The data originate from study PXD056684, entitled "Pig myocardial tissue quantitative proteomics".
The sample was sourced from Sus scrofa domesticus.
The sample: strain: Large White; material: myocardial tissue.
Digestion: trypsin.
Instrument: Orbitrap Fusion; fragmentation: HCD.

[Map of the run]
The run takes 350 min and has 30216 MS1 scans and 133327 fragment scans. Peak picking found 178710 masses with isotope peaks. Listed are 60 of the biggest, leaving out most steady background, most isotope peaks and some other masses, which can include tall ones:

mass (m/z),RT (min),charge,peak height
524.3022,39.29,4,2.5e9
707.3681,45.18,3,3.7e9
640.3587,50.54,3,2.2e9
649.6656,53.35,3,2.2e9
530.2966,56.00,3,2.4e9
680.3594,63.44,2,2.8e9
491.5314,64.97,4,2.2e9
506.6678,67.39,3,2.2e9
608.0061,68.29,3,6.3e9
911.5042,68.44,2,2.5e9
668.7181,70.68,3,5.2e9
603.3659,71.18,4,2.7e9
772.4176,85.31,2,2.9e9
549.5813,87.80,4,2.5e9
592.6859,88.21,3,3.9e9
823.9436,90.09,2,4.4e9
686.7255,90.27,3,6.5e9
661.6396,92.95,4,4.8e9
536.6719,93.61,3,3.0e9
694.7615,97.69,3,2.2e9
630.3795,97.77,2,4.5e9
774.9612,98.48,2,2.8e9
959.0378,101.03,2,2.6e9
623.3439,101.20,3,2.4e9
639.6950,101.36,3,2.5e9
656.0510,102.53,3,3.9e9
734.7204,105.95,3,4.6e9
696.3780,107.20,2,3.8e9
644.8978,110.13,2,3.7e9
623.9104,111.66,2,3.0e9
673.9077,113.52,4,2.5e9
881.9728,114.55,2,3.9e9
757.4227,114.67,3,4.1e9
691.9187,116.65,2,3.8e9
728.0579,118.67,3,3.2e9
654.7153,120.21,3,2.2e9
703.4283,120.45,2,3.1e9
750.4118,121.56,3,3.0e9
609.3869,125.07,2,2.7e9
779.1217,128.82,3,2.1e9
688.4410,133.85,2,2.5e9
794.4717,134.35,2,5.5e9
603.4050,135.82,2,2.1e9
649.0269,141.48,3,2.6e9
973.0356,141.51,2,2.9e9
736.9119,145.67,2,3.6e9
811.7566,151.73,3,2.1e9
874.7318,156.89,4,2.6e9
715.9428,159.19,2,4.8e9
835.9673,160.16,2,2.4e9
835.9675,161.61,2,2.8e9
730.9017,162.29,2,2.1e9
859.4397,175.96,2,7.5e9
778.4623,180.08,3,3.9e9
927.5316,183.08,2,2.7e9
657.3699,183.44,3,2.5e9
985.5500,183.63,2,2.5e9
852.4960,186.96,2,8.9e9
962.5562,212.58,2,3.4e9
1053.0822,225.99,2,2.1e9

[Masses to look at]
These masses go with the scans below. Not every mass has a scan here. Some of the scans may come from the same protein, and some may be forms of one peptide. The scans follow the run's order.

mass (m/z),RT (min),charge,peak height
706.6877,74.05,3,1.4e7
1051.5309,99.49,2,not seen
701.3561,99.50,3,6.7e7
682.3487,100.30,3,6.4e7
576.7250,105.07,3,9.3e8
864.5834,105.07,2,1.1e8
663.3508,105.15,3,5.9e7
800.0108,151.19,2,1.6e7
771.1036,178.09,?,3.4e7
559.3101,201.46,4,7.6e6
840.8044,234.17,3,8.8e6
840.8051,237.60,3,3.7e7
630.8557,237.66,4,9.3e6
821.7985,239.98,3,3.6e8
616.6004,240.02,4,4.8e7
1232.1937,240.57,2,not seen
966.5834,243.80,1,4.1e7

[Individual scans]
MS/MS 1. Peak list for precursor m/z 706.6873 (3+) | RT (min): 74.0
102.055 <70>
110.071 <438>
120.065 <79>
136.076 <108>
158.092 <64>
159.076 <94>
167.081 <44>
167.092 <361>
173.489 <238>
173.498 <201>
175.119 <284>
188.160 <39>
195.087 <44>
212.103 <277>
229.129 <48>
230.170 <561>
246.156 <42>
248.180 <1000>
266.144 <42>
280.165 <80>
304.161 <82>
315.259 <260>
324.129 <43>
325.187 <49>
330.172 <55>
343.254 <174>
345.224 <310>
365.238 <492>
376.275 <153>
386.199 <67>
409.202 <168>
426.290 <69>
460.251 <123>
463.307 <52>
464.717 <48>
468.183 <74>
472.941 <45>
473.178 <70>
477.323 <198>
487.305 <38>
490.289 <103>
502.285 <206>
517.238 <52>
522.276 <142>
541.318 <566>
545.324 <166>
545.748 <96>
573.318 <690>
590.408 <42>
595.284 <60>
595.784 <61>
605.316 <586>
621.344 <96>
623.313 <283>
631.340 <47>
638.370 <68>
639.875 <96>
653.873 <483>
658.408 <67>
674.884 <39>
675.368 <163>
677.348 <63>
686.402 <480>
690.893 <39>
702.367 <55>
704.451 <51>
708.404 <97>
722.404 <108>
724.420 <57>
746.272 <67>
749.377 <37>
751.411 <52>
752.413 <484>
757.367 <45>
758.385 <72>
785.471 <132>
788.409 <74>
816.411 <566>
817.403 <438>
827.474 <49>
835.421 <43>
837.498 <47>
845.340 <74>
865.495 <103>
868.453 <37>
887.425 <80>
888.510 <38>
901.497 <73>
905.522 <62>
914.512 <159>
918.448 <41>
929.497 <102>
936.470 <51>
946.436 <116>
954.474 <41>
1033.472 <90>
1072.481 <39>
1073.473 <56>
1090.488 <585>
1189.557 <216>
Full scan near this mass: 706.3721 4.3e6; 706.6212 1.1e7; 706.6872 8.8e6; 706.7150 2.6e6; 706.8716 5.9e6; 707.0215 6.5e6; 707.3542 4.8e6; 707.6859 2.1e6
What it could be:
* [TMT6plex]-IM[Oxidation]DPNIVGSEH[Carbamidomethyl]YDVAR, probability 90%
Identified fragments: y1 = 175.119; y2 = 246.156; y3 = 345.224; y4 = 460.251; y5 = 623.313; y6^2 = 409.202; y7 = 946.436; y8 = 1033.472; y8^2 = 517.238; y9 = 1090.488; y9^2 = 545.748; y10 = 1189.557; y10^2 = 595.284; y13^2 = 757.367; b1 = 343.254; b2 = 490.289; b3 = 605.316; b4 = 702.367; b5 = 816.411; b6 = 929.497; b13^2 = 887.425; y1-17 = 158.092; y2-17 = 229.129; y7-18^2 = 464.717; y9-18 = 1072.481; b2-64 = 426.290; b3-64 = 541.318; b4-64 = 638.370; b5-64 = 752.413; b6-64 = 865.495; a1 = 315.259; a6 = 901.497; internal-PNI = 325.187; internal-GSEH[Carbamidomethyl] = 468.183; internal-H[Carbamidomethyl]YD = 473.178; imm. E = 102.055; imm. H = 110.071; imm. Y = 136.076; tag ion = 230.170; y10^2 13C = 595.784

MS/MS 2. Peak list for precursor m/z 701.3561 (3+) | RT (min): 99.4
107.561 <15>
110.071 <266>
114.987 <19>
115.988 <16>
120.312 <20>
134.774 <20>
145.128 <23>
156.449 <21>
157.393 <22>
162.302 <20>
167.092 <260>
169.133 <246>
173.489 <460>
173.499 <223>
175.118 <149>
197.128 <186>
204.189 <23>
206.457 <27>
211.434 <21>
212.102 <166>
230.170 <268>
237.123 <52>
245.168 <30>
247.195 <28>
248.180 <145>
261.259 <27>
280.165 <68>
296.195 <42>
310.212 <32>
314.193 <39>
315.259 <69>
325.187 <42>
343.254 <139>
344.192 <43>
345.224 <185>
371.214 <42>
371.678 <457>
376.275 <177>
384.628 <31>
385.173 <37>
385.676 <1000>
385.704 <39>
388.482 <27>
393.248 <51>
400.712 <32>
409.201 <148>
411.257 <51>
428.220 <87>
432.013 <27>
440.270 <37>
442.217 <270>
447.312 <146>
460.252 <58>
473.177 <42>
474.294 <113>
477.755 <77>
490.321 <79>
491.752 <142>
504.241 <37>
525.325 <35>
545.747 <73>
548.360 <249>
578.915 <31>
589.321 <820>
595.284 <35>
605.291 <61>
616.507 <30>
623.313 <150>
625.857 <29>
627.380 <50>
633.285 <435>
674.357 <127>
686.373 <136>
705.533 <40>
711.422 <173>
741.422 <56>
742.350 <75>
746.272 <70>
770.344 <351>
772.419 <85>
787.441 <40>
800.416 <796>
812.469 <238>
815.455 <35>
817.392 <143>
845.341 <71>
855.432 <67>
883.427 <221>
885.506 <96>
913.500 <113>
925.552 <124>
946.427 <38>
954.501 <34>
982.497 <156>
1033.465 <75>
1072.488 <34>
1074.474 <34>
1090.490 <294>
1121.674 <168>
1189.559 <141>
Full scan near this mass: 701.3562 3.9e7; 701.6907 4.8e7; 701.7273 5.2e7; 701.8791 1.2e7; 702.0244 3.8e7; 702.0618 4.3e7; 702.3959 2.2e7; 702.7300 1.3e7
Against scan 1, this peptide measures about 15.99 Da lighter. Shared peaks include that scan's y5, y6^2, y7, y8, y9, y9^2, y10 and y10^2. Shifted by that mass: that scan's b2 to 474.294, b3 to 589.321, b4 to 686.373, b5 to 800.416, b6 to 913.500.
What it could be:
* [TMT6plex]-IMDPNIVGSEH[Carbamidomethyl]YDVAR, probability 90%
Identified fragments: y1 = 175.118; y3 = 345.224; y4 = 460.252; y5 = 623.313; y6 = 817.392; y6^2 = 409.201; y7 = 946.427; y8 = 1033.465; y9 = 1090.490; y9^2 = 545.747; y10 = 1189.559; y10^2 = 595.284; b1 = 343.254; b2 = 474.294; b3 = 589.321; b4 = 686.373; b5 = 800.416; b6 = 913.500; y9-18 = 1072.488; a1 = 315.259; a5 = 772.419; a6 = 885.506; internal-PNI = 325.187; internal-H[Carbamidomethyl]YD = 473.177; imm. H = 110.071; tag ion = 230.170

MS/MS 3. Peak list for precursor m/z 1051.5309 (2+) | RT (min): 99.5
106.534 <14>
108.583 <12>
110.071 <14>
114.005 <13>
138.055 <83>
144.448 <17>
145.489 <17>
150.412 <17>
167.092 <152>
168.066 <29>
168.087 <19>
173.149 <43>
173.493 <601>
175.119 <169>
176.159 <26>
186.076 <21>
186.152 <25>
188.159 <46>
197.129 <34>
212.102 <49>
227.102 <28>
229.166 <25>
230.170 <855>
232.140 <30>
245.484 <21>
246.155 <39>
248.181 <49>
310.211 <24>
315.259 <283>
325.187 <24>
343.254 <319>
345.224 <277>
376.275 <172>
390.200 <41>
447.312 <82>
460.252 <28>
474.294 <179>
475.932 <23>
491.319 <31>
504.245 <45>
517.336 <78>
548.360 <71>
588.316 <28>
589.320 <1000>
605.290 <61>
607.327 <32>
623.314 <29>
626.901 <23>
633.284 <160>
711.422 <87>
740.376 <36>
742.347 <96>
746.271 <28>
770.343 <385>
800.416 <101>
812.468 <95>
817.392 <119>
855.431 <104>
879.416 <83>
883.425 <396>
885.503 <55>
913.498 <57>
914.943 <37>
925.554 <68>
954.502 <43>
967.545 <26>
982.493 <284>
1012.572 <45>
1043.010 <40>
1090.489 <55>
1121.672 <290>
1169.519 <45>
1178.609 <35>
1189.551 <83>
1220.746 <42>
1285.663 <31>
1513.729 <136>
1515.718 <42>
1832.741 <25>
The same neutral mass as scan 2, at another charge and at about the same time. Recurring here: scan 2's b6, y1, y3, y4, y5, y6, y9 and y10.
What it could be:
* [TMT6plex]-IMDPNIVGSEH[Carbamidomethyl]YDVAR, probability 90%
Identified fragments: y1 = 175.119; y2 = 246.155; y3 = 345.224; y4 = 460.252; y5 = 623.314; y6 = 817.392; y9 = 1090.489; y10 = 1189.551; y13 = 1513.729; b1 = 343.254; b2 = 474.294; b3 = 589.320; b5 = 800.416; b6 = 913.498; b7 = 1012.572; b10 = 1285.663; b11^2 = 740.376; b13^2 = 879.416; a1 = 315.259; a6 = 885.503; p-17^2 = 1043.010; internal-PNI = 325.187; imm. H = 110.071; tag ion = 230.170

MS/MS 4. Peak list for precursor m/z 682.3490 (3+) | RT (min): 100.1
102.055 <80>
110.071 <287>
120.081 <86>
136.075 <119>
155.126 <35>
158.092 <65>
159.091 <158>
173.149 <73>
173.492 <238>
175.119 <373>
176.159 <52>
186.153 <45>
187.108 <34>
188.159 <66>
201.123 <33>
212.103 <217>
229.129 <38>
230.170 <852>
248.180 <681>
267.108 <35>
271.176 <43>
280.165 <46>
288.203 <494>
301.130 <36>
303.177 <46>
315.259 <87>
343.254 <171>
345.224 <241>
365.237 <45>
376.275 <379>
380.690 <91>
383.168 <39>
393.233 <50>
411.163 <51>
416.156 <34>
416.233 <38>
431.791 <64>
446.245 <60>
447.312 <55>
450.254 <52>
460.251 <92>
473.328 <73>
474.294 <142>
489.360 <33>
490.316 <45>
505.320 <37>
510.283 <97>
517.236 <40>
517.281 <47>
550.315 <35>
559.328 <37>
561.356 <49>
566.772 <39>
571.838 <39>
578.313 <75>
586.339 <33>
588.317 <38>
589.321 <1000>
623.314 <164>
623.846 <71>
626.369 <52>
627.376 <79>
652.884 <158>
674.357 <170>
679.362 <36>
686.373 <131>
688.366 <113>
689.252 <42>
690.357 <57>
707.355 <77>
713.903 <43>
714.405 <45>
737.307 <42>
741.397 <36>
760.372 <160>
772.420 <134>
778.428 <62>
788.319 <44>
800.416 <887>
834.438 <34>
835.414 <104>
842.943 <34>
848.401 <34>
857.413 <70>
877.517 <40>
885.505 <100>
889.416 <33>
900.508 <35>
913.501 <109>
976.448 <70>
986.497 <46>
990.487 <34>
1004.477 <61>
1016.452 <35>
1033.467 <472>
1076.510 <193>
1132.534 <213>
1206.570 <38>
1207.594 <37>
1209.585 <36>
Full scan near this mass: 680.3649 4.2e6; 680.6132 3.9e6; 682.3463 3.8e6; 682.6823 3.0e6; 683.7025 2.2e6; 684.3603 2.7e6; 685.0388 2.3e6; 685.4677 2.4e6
Compared with scan 2, the neutral mass is about 57.02 Da lighter. The peaks in common include scan 2's b3, b4, b5, b6, y1, y3, y4 and y5. Shifted by that mass, divided by the ion's charge: that scan's y6 to 760.372, y6^2 to 380.690, y7 to 889.416, y8 to 976.448, y9 to 1033.467.
What it could be:
* [TMT6plex]-IMDPNIVGSEHYDVAR, probability 99%
Identified fragments: y1 = 175.119; y3 = 345.224; y4 = 460.251; y5 = 623.314; y6 = 760.372; y6^2 = 380.690; y7 = 889.416; y8 = 976.448; y9 = 1033.467; y9^2 = 517.236; y10 = 1132.534; y10^2 = 566.772; b1 = 343.254; b2 = 474.294; b3 = 589.321; b4 = 686.373; b5 = 800.416; b6 = 913.501; y1-17 = 158.092; y2-17 = 229.129; a1 = 315.259; a5 = 772.420; a6 = 885.505; internal-PN = 212.103; internal-EH = 267.108; internal-HY = 301.130; internal-GSEH = 411.163; internal-HYD = 416.156; imm. E = 102.055; imm. H = 110.071; imm. Y = 136.075; tag ion = 230.170

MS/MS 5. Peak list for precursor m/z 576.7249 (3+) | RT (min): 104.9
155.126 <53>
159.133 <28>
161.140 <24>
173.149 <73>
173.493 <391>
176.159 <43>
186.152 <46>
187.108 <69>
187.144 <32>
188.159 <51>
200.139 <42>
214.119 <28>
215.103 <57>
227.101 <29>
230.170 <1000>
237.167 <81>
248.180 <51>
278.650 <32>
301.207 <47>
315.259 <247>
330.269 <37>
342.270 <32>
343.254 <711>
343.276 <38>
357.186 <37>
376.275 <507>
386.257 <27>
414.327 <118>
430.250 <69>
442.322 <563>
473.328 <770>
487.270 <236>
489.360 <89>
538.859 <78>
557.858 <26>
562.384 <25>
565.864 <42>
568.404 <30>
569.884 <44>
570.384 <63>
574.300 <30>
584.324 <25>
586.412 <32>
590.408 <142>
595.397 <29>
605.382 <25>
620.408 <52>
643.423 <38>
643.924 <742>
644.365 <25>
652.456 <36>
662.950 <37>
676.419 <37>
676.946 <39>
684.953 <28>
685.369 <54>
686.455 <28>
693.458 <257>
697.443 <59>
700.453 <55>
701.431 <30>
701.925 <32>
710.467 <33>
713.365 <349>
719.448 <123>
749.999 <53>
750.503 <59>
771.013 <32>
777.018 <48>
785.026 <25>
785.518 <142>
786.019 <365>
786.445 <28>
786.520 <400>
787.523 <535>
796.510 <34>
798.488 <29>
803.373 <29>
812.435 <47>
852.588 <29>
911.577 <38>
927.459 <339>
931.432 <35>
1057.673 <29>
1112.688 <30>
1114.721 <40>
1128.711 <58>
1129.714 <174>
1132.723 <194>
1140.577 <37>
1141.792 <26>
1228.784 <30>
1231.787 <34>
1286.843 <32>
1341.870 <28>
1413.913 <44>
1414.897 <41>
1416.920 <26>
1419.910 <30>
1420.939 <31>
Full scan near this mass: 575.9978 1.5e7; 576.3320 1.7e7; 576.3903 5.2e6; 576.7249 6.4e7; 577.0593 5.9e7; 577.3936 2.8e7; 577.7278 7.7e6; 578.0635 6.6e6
What it could be:
* [TMT6plex]-LVPLK[TMT6plex]ETIK[TMT6plex], probability 99%
Identified fragments: y1 = 376.275; y2 = 489.360; y3 = 590.408; y4 = 719.448; y5^2 = 538.859; y6^2 = 595.397; y7 = 1286.843; y7^2 = 643.924; y8^2 = 693.458; b1 = 343.254; b2 = 442.322; b4 = 652.456; b6^2 = 569.884; b7^2 = 620.408; b8^2 = 676.946; y4-18 = 701.431; y8-17^2 = 684.953; a1 = 315.259; a2 = 414.327; internal-PLK[TMT6plex] = 568.404; internal-PLK[TMT6plex]E = 697.443; internal-PLK[TMT6plex]ET = 798.488; internal-PLK[TMT6plex]ETI = 911.577; tag ion = 230.170; b6^2 13C = 570.384
Probable second peptide in the scan: [TMT6plex]-AEGPEVDVNLPK[TMT6plex]/3 at m/z 576.00, with b2 = 430.250; y2 = 473.328; b3 = 487.270; b4 = 584.324; y3 = 586.412; y4 = 700.453; b5 = 713.365; b6 = 812.435; b7 = 927.459; b9 = 1140.577

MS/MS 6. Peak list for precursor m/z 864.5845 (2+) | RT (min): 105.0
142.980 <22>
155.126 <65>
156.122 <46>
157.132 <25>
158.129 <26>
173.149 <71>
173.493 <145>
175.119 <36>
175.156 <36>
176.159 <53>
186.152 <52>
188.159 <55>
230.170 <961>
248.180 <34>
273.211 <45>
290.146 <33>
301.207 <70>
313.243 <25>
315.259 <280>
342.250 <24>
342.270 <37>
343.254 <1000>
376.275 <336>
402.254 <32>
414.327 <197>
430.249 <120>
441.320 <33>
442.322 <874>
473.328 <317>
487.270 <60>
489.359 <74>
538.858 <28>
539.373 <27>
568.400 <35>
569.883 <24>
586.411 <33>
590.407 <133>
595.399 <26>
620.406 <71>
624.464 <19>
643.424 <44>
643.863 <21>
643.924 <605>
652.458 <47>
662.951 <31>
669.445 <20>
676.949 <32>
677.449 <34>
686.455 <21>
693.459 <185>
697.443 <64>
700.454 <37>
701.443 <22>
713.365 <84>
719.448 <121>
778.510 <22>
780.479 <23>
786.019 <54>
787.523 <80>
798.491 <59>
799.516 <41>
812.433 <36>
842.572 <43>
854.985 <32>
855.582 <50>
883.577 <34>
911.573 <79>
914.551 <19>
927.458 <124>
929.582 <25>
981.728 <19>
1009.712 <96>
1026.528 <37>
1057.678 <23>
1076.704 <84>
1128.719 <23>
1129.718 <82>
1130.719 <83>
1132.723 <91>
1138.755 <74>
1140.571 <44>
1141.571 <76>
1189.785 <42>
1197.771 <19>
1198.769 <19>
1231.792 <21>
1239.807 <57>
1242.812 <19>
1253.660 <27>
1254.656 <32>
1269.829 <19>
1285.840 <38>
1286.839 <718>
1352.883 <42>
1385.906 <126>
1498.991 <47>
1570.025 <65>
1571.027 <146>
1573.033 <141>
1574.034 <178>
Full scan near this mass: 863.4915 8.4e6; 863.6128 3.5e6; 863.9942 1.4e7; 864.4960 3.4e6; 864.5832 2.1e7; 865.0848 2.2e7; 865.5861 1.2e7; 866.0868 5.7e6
Same neutral mass as scan 5, in a different charge state and at about the same time. Recurring here: scan 5's y2, y3, y4, y5^2, y6^2, y7, y7^2 and y8^2.
What it could be:
* [TMT6plex]-LVPLK[TMT6plex]ETIK[TMT6plex], probability 99%
Identified fragments: y1 = 376.275; y2 = 489.359; y3 = 590.407; y4 = 719.448; y5 = 1076.704; y5^2 = 538.858; y6 = 1189.785; y6^2 = 595.399; y7 = 1286.839; y7^2 = 643.924; y8 = 1385.906; y8^2 = 693.459; b1 = 343.254; b2 = 442.322; b3 = 539.373; b4 = 652.458; b5 = 1009.712; b6 = 1138.755; b6^2 = 569.883; b7 = 1239.807; b7^2 = 620.406; b8 = 1352.883; b8^2 = 676.949; y4-18 = 701.443; a1 = 315.259; a2 = 414.327; a4 = 624.464; p-18^2 = 855.582; internal-PLK[TMT6plex] = 568.400; internal-PLK[TMT6plex]E = 697.443; internal-PLK[TMT6plex]ET = 798.491; internal-PLK[TMT6plex]ETI = 911.573; tag ion = 230.170; b8^2 13C = 677.449
Probable second peptide in the scan: [TMT6plex]-AEGPEVDVNLPK[TMT6plex]/2 at m/z 863.49, with b2 = 430.249; y2 = 473.328; b3 = 487.270; y3 = 586.411; y4 = 700.454; b5 = 713.365; b6 = 812.433; y6 = 914.551; b7 = 927.458; b8 = 1026.528; b9 = 1140.571; b10 = 1253.660

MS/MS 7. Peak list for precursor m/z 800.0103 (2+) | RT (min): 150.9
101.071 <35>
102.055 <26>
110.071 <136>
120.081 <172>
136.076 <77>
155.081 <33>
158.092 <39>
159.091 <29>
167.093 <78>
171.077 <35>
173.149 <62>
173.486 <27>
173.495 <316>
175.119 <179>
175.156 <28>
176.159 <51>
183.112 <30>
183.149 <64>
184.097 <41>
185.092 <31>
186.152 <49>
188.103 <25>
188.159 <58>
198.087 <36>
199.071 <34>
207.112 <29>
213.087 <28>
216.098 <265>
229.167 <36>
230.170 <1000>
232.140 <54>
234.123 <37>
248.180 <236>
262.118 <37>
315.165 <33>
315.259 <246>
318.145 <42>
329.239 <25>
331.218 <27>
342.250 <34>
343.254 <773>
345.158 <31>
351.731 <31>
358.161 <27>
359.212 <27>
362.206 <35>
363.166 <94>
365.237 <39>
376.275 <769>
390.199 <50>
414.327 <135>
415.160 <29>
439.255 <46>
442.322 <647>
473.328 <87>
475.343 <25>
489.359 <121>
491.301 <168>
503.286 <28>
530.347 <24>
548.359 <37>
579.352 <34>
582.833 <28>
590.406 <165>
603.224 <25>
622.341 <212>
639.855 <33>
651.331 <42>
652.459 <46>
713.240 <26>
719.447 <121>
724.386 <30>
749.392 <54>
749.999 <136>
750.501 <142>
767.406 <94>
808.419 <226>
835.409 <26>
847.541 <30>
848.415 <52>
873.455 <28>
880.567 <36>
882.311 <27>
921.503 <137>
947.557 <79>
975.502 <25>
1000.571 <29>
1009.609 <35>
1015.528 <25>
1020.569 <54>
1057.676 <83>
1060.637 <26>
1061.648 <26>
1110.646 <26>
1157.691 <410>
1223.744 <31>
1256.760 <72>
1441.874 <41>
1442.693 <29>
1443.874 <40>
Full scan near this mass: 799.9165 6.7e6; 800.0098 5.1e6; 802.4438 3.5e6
Relative to scan 5, the neutral mass is about 129.15 Da lighter. The peaks in common include scan 5's b1, b2, b4, y1, y2, y3 and y4. Shifted by that mass, divided by the ion's charge: that scan's y7 to 1157.691, y7^2 to 579.352.
What it could be:
* [TMT6plex]-LVPLK[Succinyl]ETIK[TMT6plex], probability 90%
Identified fragments: y1 = 376.275; y2 = 489.359; y3 = 590.406; y4 = 719.447; y5 = 947.557; y6 = 1060.637; y7 = 1157.691; y7^2 = 579.352; y8 = 1256.760; b1 = 343.254; b2 = 442.322; b4 = 652.459; b5 = 880.567; b6 = 1009.609; b7 = 1110.646; b8 = 1223.744; a1 = 315.259; a2 = 414.327; internal-PLK[Succinyl] = 439.255; imm. E = 102.055; tag ion = 230.170; y6 13C = 1061.648

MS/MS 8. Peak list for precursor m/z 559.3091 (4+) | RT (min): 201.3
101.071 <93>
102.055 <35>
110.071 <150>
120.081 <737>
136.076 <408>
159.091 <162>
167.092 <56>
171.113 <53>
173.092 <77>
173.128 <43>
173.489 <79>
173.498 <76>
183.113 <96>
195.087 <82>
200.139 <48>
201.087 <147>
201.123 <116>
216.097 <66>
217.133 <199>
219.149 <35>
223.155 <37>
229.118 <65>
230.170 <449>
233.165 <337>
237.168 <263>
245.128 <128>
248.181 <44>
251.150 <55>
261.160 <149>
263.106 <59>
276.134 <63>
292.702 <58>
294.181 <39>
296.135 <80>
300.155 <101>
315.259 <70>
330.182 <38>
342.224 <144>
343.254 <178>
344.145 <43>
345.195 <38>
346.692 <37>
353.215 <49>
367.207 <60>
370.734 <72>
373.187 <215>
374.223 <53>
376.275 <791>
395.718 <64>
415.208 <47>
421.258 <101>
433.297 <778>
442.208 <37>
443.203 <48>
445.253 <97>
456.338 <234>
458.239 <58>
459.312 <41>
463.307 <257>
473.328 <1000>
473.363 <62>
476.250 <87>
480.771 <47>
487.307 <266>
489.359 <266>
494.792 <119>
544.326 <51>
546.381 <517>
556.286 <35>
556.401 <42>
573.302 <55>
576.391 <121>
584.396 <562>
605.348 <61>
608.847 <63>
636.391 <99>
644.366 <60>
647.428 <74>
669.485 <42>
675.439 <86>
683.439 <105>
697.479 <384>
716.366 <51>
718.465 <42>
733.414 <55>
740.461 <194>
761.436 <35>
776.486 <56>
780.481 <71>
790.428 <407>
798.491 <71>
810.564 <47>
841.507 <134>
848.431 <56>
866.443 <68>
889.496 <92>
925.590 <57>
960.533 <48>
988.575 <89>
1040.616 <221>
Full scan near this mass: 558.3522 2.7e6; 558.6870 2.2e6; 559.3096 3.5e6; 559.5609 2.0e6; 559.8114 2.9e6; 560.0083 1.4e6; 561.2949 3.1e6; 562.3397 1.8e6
What it could be:
* FLSQPFQVAEVFTGHLGK[TMT6plex], probability 99%
Identified fragments: y1 = 376.275; y2 = 433.297; y3 = 546.381; y4 = 683.439; y4^2 = 342.224; y5 = 740.461; y5^2 = 370.734; y6 = 841.507; y6^2 = 421.258; y7 = 988.575; y7^2 = 494.792; y8^2 = 544.326; y9^2 = 608.847; y10^2 = 644.366; b2 = 261.160; b4 = 476.250; b5 = 573.302; b7 = 848.431; b3-18 = 330.182; b4-18 = 458.239; a2 = 233.165; internal-TGH = 296.135; internal-VAE = 300.155; internal-QPF = 373.187; internal-FTGH = 443.203; imm. Q = 101.071; imm. E = 102.055; imm. H = 110.071; imm. F = 120.081; tag ion = 230.170

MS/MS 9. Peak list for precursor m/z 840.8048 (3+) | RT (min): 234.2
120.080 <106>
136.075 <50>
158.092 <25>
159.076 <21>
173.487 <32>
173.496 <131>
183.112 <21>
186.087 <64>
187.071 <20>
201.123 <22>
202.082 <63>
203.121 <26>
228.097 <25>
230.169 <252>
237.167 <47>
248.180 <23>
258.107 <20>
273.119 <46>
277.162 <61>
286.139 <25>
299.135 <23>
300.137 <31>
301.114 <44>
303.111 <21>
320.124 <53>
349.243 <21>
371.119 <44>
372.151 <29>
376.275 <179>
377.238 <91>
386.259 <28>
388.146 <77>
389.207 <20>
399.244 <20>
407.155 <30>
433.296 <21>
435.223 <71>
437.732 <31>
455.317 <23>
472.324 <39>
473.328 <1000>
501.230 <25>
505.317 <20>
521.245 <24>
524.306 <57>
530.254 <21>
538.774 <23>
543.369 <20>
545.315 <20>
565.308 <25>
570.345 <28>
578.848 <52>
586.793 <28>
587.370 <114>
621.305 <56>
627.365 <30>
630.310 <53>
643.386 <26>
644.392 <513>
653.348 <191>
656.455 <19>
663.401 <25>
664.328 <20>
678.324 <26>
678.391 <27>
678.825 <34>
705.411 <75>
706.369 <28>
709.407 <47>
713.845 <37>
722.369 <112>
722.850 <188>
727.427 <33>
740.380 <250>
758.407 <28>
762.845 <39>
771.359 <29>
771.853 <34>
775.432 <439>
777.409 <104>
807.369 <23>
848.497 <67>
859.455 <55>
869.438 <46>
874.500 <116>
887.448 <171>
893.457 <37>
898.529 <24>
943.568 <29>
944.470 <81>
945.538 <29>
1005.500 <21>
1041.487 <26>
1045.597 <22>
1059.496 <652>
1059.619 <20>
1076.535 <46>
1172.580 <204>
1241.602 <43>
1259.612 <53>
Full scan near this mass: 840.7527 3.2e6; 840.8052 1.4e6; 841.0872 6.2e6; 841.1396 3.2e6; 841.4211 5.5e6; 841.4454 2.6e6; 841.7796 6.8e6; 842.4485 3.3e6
What it could be:
* [TMT6plex]-FLSQPFQVAEVFTGH[Carbamidomethyl]LGK[TMT6plex], probability 40%
Identified fragments: y1 = 376.275; y2 = 433.296; y5^2 = 399.244; y6 = 898.529; y7 = 1045.597; b1 = 377.238; b4 = 705.411; a1 = 349.243; imm. F = 120.080; tag ion = 230.169

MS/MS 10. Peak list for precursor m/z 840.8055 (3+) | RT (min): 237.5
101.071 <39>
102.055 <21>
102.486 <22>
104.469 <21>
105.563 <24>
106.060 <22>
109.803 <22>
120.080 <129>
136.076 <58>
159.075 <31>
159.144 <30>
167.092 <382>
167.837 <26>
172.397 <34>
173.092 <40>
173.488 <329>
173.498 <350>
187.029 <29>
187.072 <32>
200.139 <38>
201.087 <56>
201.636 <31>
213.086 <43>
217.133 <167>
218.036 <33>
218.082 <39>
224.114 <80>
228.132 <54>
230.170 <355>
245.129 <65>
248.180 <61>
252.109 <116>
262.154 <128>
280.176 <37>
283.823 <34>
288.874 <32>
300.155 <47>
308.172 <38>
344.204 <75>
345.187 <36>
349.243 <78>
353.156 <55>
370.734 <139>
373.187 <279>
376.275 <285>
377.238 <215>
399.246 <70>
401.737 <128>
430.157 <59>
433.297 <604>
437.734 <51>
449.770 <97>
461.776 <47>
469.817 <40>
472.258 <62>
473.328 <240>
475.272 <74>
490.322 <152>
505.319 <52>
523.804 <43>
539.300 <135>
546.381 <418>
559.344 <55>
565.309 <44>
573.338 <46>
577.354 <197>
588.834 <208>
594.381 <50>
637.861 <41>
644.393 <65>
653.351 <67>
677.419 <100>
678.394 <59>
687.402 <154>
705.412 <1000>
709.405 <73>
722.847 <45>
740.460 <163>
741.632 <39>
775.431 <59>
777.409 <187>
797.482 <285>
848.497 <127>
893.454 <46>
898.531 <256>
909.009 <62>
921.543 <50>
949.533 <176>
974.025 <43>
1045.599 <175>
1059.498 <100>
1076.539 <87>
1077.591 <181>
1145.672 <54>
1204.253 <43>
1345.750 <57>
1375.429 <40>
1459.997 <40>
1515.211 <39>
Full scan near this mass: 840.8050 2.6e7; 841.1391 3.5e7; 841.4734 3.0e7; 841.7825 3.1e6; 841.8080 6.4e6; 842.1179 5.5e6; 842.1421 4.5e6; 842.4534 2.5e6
Against scan 8, the neutral mass is about 286.19 Da heavier. Recurring here: that scan's y1, y2 and y3.
What it could be:
* [TMT6plex]-FLSQPFQVAEVFTGH[Carbamidomethyl]LGK[TMT6plex], probability 90%
Identified fragments: y1 = 376.275; y2 = 433.297; y3 = 546.381; y4 = 740.460; y4^2 = 370.734; y5 = 797.482; y5^2 = 399.246; y6 = 898.531; y6^2 = 449.770; y7 = 1045.599; b1 = 377.238; b2 = 490.322; b3 = 577.354; b4 = 705.412; b6 = 949.533; b7 = 1077.591; b3-18 = 559.344; b4-18 = 687.402; a1 = 349.243; a4 = 677.419; a6 = 921.543; internal-TG = 159.075; internal-AE-28 = 173.092; internal-QV-28 = 200.139; internal-AE = 201.087; internal-PF-28 = 217.133; internal-GH[Carbamidomethyl]-28 = 224.114; internal-QV = 228.132; internal-PF = 245.129; internal-GH[Carbamidomethyl] = 252.109; internal-H[Carbamidomethyl]L-28 = 280.176; internal-VAE = 300.155; internal-H[Carbamidomethyl]L = 308.172; internal-TGH[Carbamidomethyl] = 353.156; internal-QPF = 373.187; internal-PFQV = 472.258; imm. Q = 101.071; imm. E = 102.055; imm. F = 120.080; tag ion = 230.170

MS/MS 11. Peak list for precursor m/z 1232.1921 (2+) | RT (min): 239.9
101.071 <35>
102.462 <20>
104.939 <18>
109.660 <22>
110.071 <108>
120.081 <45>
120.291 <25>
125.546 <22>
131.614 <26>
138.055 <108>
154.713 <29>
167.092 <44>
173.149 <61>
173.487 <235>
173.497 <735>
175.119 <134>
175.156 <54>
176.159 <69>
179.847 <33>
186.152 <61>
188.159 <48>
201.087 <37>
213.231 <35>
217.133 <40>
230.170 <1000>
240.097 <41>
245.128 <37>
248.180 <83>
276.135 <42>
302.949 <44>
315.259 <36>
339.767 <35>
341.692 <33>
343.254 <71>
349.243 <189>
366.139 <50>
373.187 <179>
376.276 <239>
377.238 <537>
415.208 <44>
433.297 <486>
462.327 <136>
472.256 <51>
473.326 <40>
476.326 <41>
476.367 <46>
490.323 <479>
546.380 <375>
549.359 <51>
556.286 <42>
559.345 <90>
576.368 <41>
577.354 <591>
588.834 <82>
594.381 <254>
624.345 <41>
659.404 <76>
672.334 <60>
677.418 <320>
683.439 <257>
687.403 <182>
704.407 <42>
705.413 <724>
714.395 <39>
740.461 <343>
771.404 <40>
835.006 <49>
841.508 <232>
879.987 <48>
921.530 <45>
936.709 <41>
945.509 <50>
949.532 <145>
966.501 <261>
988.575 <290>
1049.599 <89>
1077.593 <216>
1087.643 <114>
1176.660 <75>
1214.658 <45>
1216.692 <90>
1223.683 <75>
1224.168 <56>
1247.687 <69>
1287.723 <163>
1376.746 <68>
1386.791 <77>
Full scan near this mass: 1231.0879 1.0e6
Relative to scan 10, this peptide measures about 57.03 Da lighter. The peaks in common include scan 10's b2, b3, b4, b6, b7, y1, y2 and y3. Shifted by that mass: scan 10's y4 to 683.439, y5 to 740.461, y6 to 841.508, y7 to 988.575.
What it could be:
* [TMT6plex]-FLSQPFQVAEVFTGHLGK[TMT6plex], probability 99%
Identified fragments: y1 = 376.276; y2 = 433.297; y3 = 546.380; y4 = 683.439; y5 = 740.461; y6 = 841.508; y7 = 988.575; y8 = 1087.643; y9 = 1216.692; y10 = 1287.723; y11 = 1386.791; y14^2 = 879.987; b1 = 377.238; b2 = 490.323; b3 = 577.354; b4 = 705.413; b6 = 949.532; b7 = 1077.593; b8 = 1176.660; b9 = 1247.687; b10 = 1376.746; b3-18 = 559.345; b4-18 = 687.403; a1 = 349.243; a2 = 462.327; a3 = 549.359; a4 = 677.418; a7 = 1049.599; p-17^2 = 1223.683; internal-AE = 201.087; internal-PF-28 = 217.133; internal-PF = 245.128; internal-FQ = 276.135; internal-QPF = 373.187; internal-PFQV = 472.256; internal-PFQVAE = 672.334; imm. Q = 101.071; imm. H = 110.071; imm. F = 120.081; tag ion = 230.170

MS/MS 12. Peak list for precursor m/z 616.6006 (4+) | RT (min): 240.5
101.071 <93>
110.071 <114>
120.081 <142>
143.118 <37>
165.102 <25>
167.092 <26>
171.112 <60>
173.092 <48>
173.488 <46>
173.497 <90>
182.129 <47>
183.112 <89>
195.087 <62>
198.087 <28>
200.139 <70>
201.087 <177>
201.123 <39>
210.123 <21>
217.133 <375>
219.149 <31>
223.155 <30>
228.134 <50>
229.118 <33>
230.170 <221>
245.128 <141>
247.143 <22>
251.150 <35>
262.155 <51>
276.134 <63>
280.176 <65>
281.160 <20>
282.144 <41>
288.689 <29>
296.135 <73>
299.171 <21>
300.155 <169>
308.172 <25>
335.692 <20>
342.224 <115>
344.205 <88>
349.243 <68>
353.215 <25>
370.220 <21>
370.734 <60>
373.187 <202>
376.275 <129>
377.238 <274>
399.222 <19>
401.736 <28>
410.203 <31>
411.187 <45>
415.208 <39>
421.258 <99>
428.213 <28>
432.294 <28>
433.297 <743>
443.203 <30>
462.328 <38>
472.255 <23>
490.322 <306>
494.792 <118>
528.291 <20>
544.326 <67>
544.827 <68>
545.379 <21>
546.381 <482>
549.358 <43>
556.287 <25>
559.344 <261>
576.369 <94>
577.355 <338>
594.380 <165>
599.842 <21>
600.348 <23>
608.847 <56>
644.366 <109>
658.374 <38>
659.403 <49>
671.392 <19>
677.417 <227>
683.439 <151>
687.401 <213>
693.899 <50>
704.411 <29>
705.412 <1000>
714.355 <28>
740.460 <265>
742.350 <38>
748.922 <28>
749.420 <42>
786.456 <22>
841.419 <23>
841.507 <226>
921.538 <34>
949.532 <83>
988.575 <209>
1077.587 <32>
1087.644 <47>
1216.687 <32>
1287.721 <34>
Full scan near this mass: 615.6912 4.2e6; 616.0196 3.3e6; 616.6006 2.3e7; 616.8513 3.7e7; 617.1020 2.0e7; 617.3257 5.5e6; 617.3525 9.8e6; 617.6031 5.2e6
Same neutral mass as scan 11, in a different charge state. Shared peaks include that scan's y3, y4, y5, y6, y7, y8, y9 and y10.
What it could be:
* [TMT6plex]-FLSQPFQVAEVFTGHLGK[TMT6plex], probability 99%
Identified fragments: y1 = 376.275; y2 = 433.297; y3 = 546.381; y4 = 683.439; y4^2 = 342.224; y5 = 740.460; y5^2 = 370.734; y6 = 841.507; y6^2 = 421.258; y7 = 988.575; y7^2 = 494.792; y8 = 1087.644; y8^2 = 544.326; y9 = 1216.687; y9^2 = 608.847; y10 = 1287.721; y10^2 = 644.366; y11^2 = 693.899; b1 = 377.238; b2 = 490.322; b3 = 577.355; b4 = 705.412; b6 = 949.532; b7 = 1077.587; y9-18^2 = 599.842; y12-18^2 = 748.922; y12-17^2 = 749.420; b3-18 = 559.344; b4-18 = 687.401; a1 = 349.243; a2 = 462.328; a3 = 549.358; a4 = 677.417; a6 = 921.538; internal-VA-28 = 143.118; internal-GH-28 = 167.092; internal-VA = 171.112; internal-AE-28 = 173.092; internal-LS-18 = 183.112; internal-GH = 195.087; internal-QV-28 = 200.139; internal-AE = 201.087; internal-LS = 201.123; internal-PF-28 = 217.133; internal-VF-28 = 219.149; internal-HL-28 = 223.155; internal-QV = 228.134; internal-EV = 229.118; internal-PF = 245.128; internal-VF = 247.143; internal-HL = 251.150; internal-FQ = 276.134; internal-VAE-18 = 282.144; internal-TGH = 296.135; internal-QVA = 299.171; internal-VAE = 300.155; internal-GHL = 308.172; internal-QPF = 373.187; internal-VAEV = 399.222; internal-QVAE = 428.213; internal-FTGH = 443.203; internal-PFQV = 472.255; imm. Q = 101.071; imm. H = 110.071; imm. F = 120.081; tag ion = 230.170; y8^2 13C = 544.827; y9-18^2 13C = 600.348

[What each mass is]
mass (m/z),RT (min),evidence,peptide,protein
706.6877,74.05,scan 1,[TMT6plex]-IM[Oxidation]DPNIVGSEH[Carbamidomethyl]YDVAR,ATP5F1B
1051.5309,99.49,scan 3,[TMT6plex]-IMDPNIVGSEH[Carbamidomethyl]YDVAR,ATP5F1B
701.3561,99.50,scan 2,[TMT6plex]-IMDPNIVGSEH[Carbamidomethyl]YDVAR,ATP5F1B
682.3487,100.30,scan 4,[TMT6plex]-IMDPNIVGSEHYDVAR,ATP5F1B
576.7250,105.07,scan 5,[TMT6plex]-LVPLK[TMT6plex]ETIK[TMT6plex],ATP5F1B
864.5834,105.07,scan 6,[TMT6plex]-LVPLK[TMT6plex]ETIK[TMT6plex],ATP5F1B
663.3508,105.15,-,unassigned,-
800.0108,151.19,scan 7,[TMT6plex]-LVPLK[Succinyl]ETIK[TMT6plex],ATP5F1B
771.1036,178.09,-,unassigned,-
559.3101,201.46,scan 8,FLSQPFQVAEVFTGHLGK[TMT6plex],ATP5F1B
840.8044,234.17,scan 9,[TMT6plex]-FLSQPFQVAEVFTGH[Carbamidomethyl]LGK[TMT6plex] (only a guess),"ATP5F1B, if the peptide is right"
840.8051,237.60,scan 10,[TMT6plex]-FLSQPFQVAEVFTGH[Carbamidomethyl]LGK[TMT6plex],ATP5F1B
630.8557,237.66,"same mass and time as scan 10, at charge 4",[TMT6plex]-FLSQPFQVAEVFTGH[Carbamidomethyl]LGK[TMT6plex],ATP5F1B
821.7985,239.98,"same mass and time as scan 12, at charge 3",[TMT6plex]-FLSQPFQVAEVFTGHLGK[TMT6plex],ATP5F1B
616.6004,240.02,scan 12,[TMT6plex]-FLSQPFQVAEVFTGHLGK[TMT6plex],ATP5F1B
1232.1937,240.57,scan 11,[TMT6plex]-FLSQPFQVAEVFTGHLGK[TMT6plex],ATP5F1B
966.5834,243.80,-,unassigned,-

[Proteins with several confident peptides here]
- Scans 1, 2, 3, 4, 5, 6, 7, 8, 10, 11 and 12: 3 peptides of ATP synthase subunit beta (ATP5F1B, K7GLT8). These scans cover residues 449-464 and 505-531 of its 570 residues. Scan 9 may belong here too.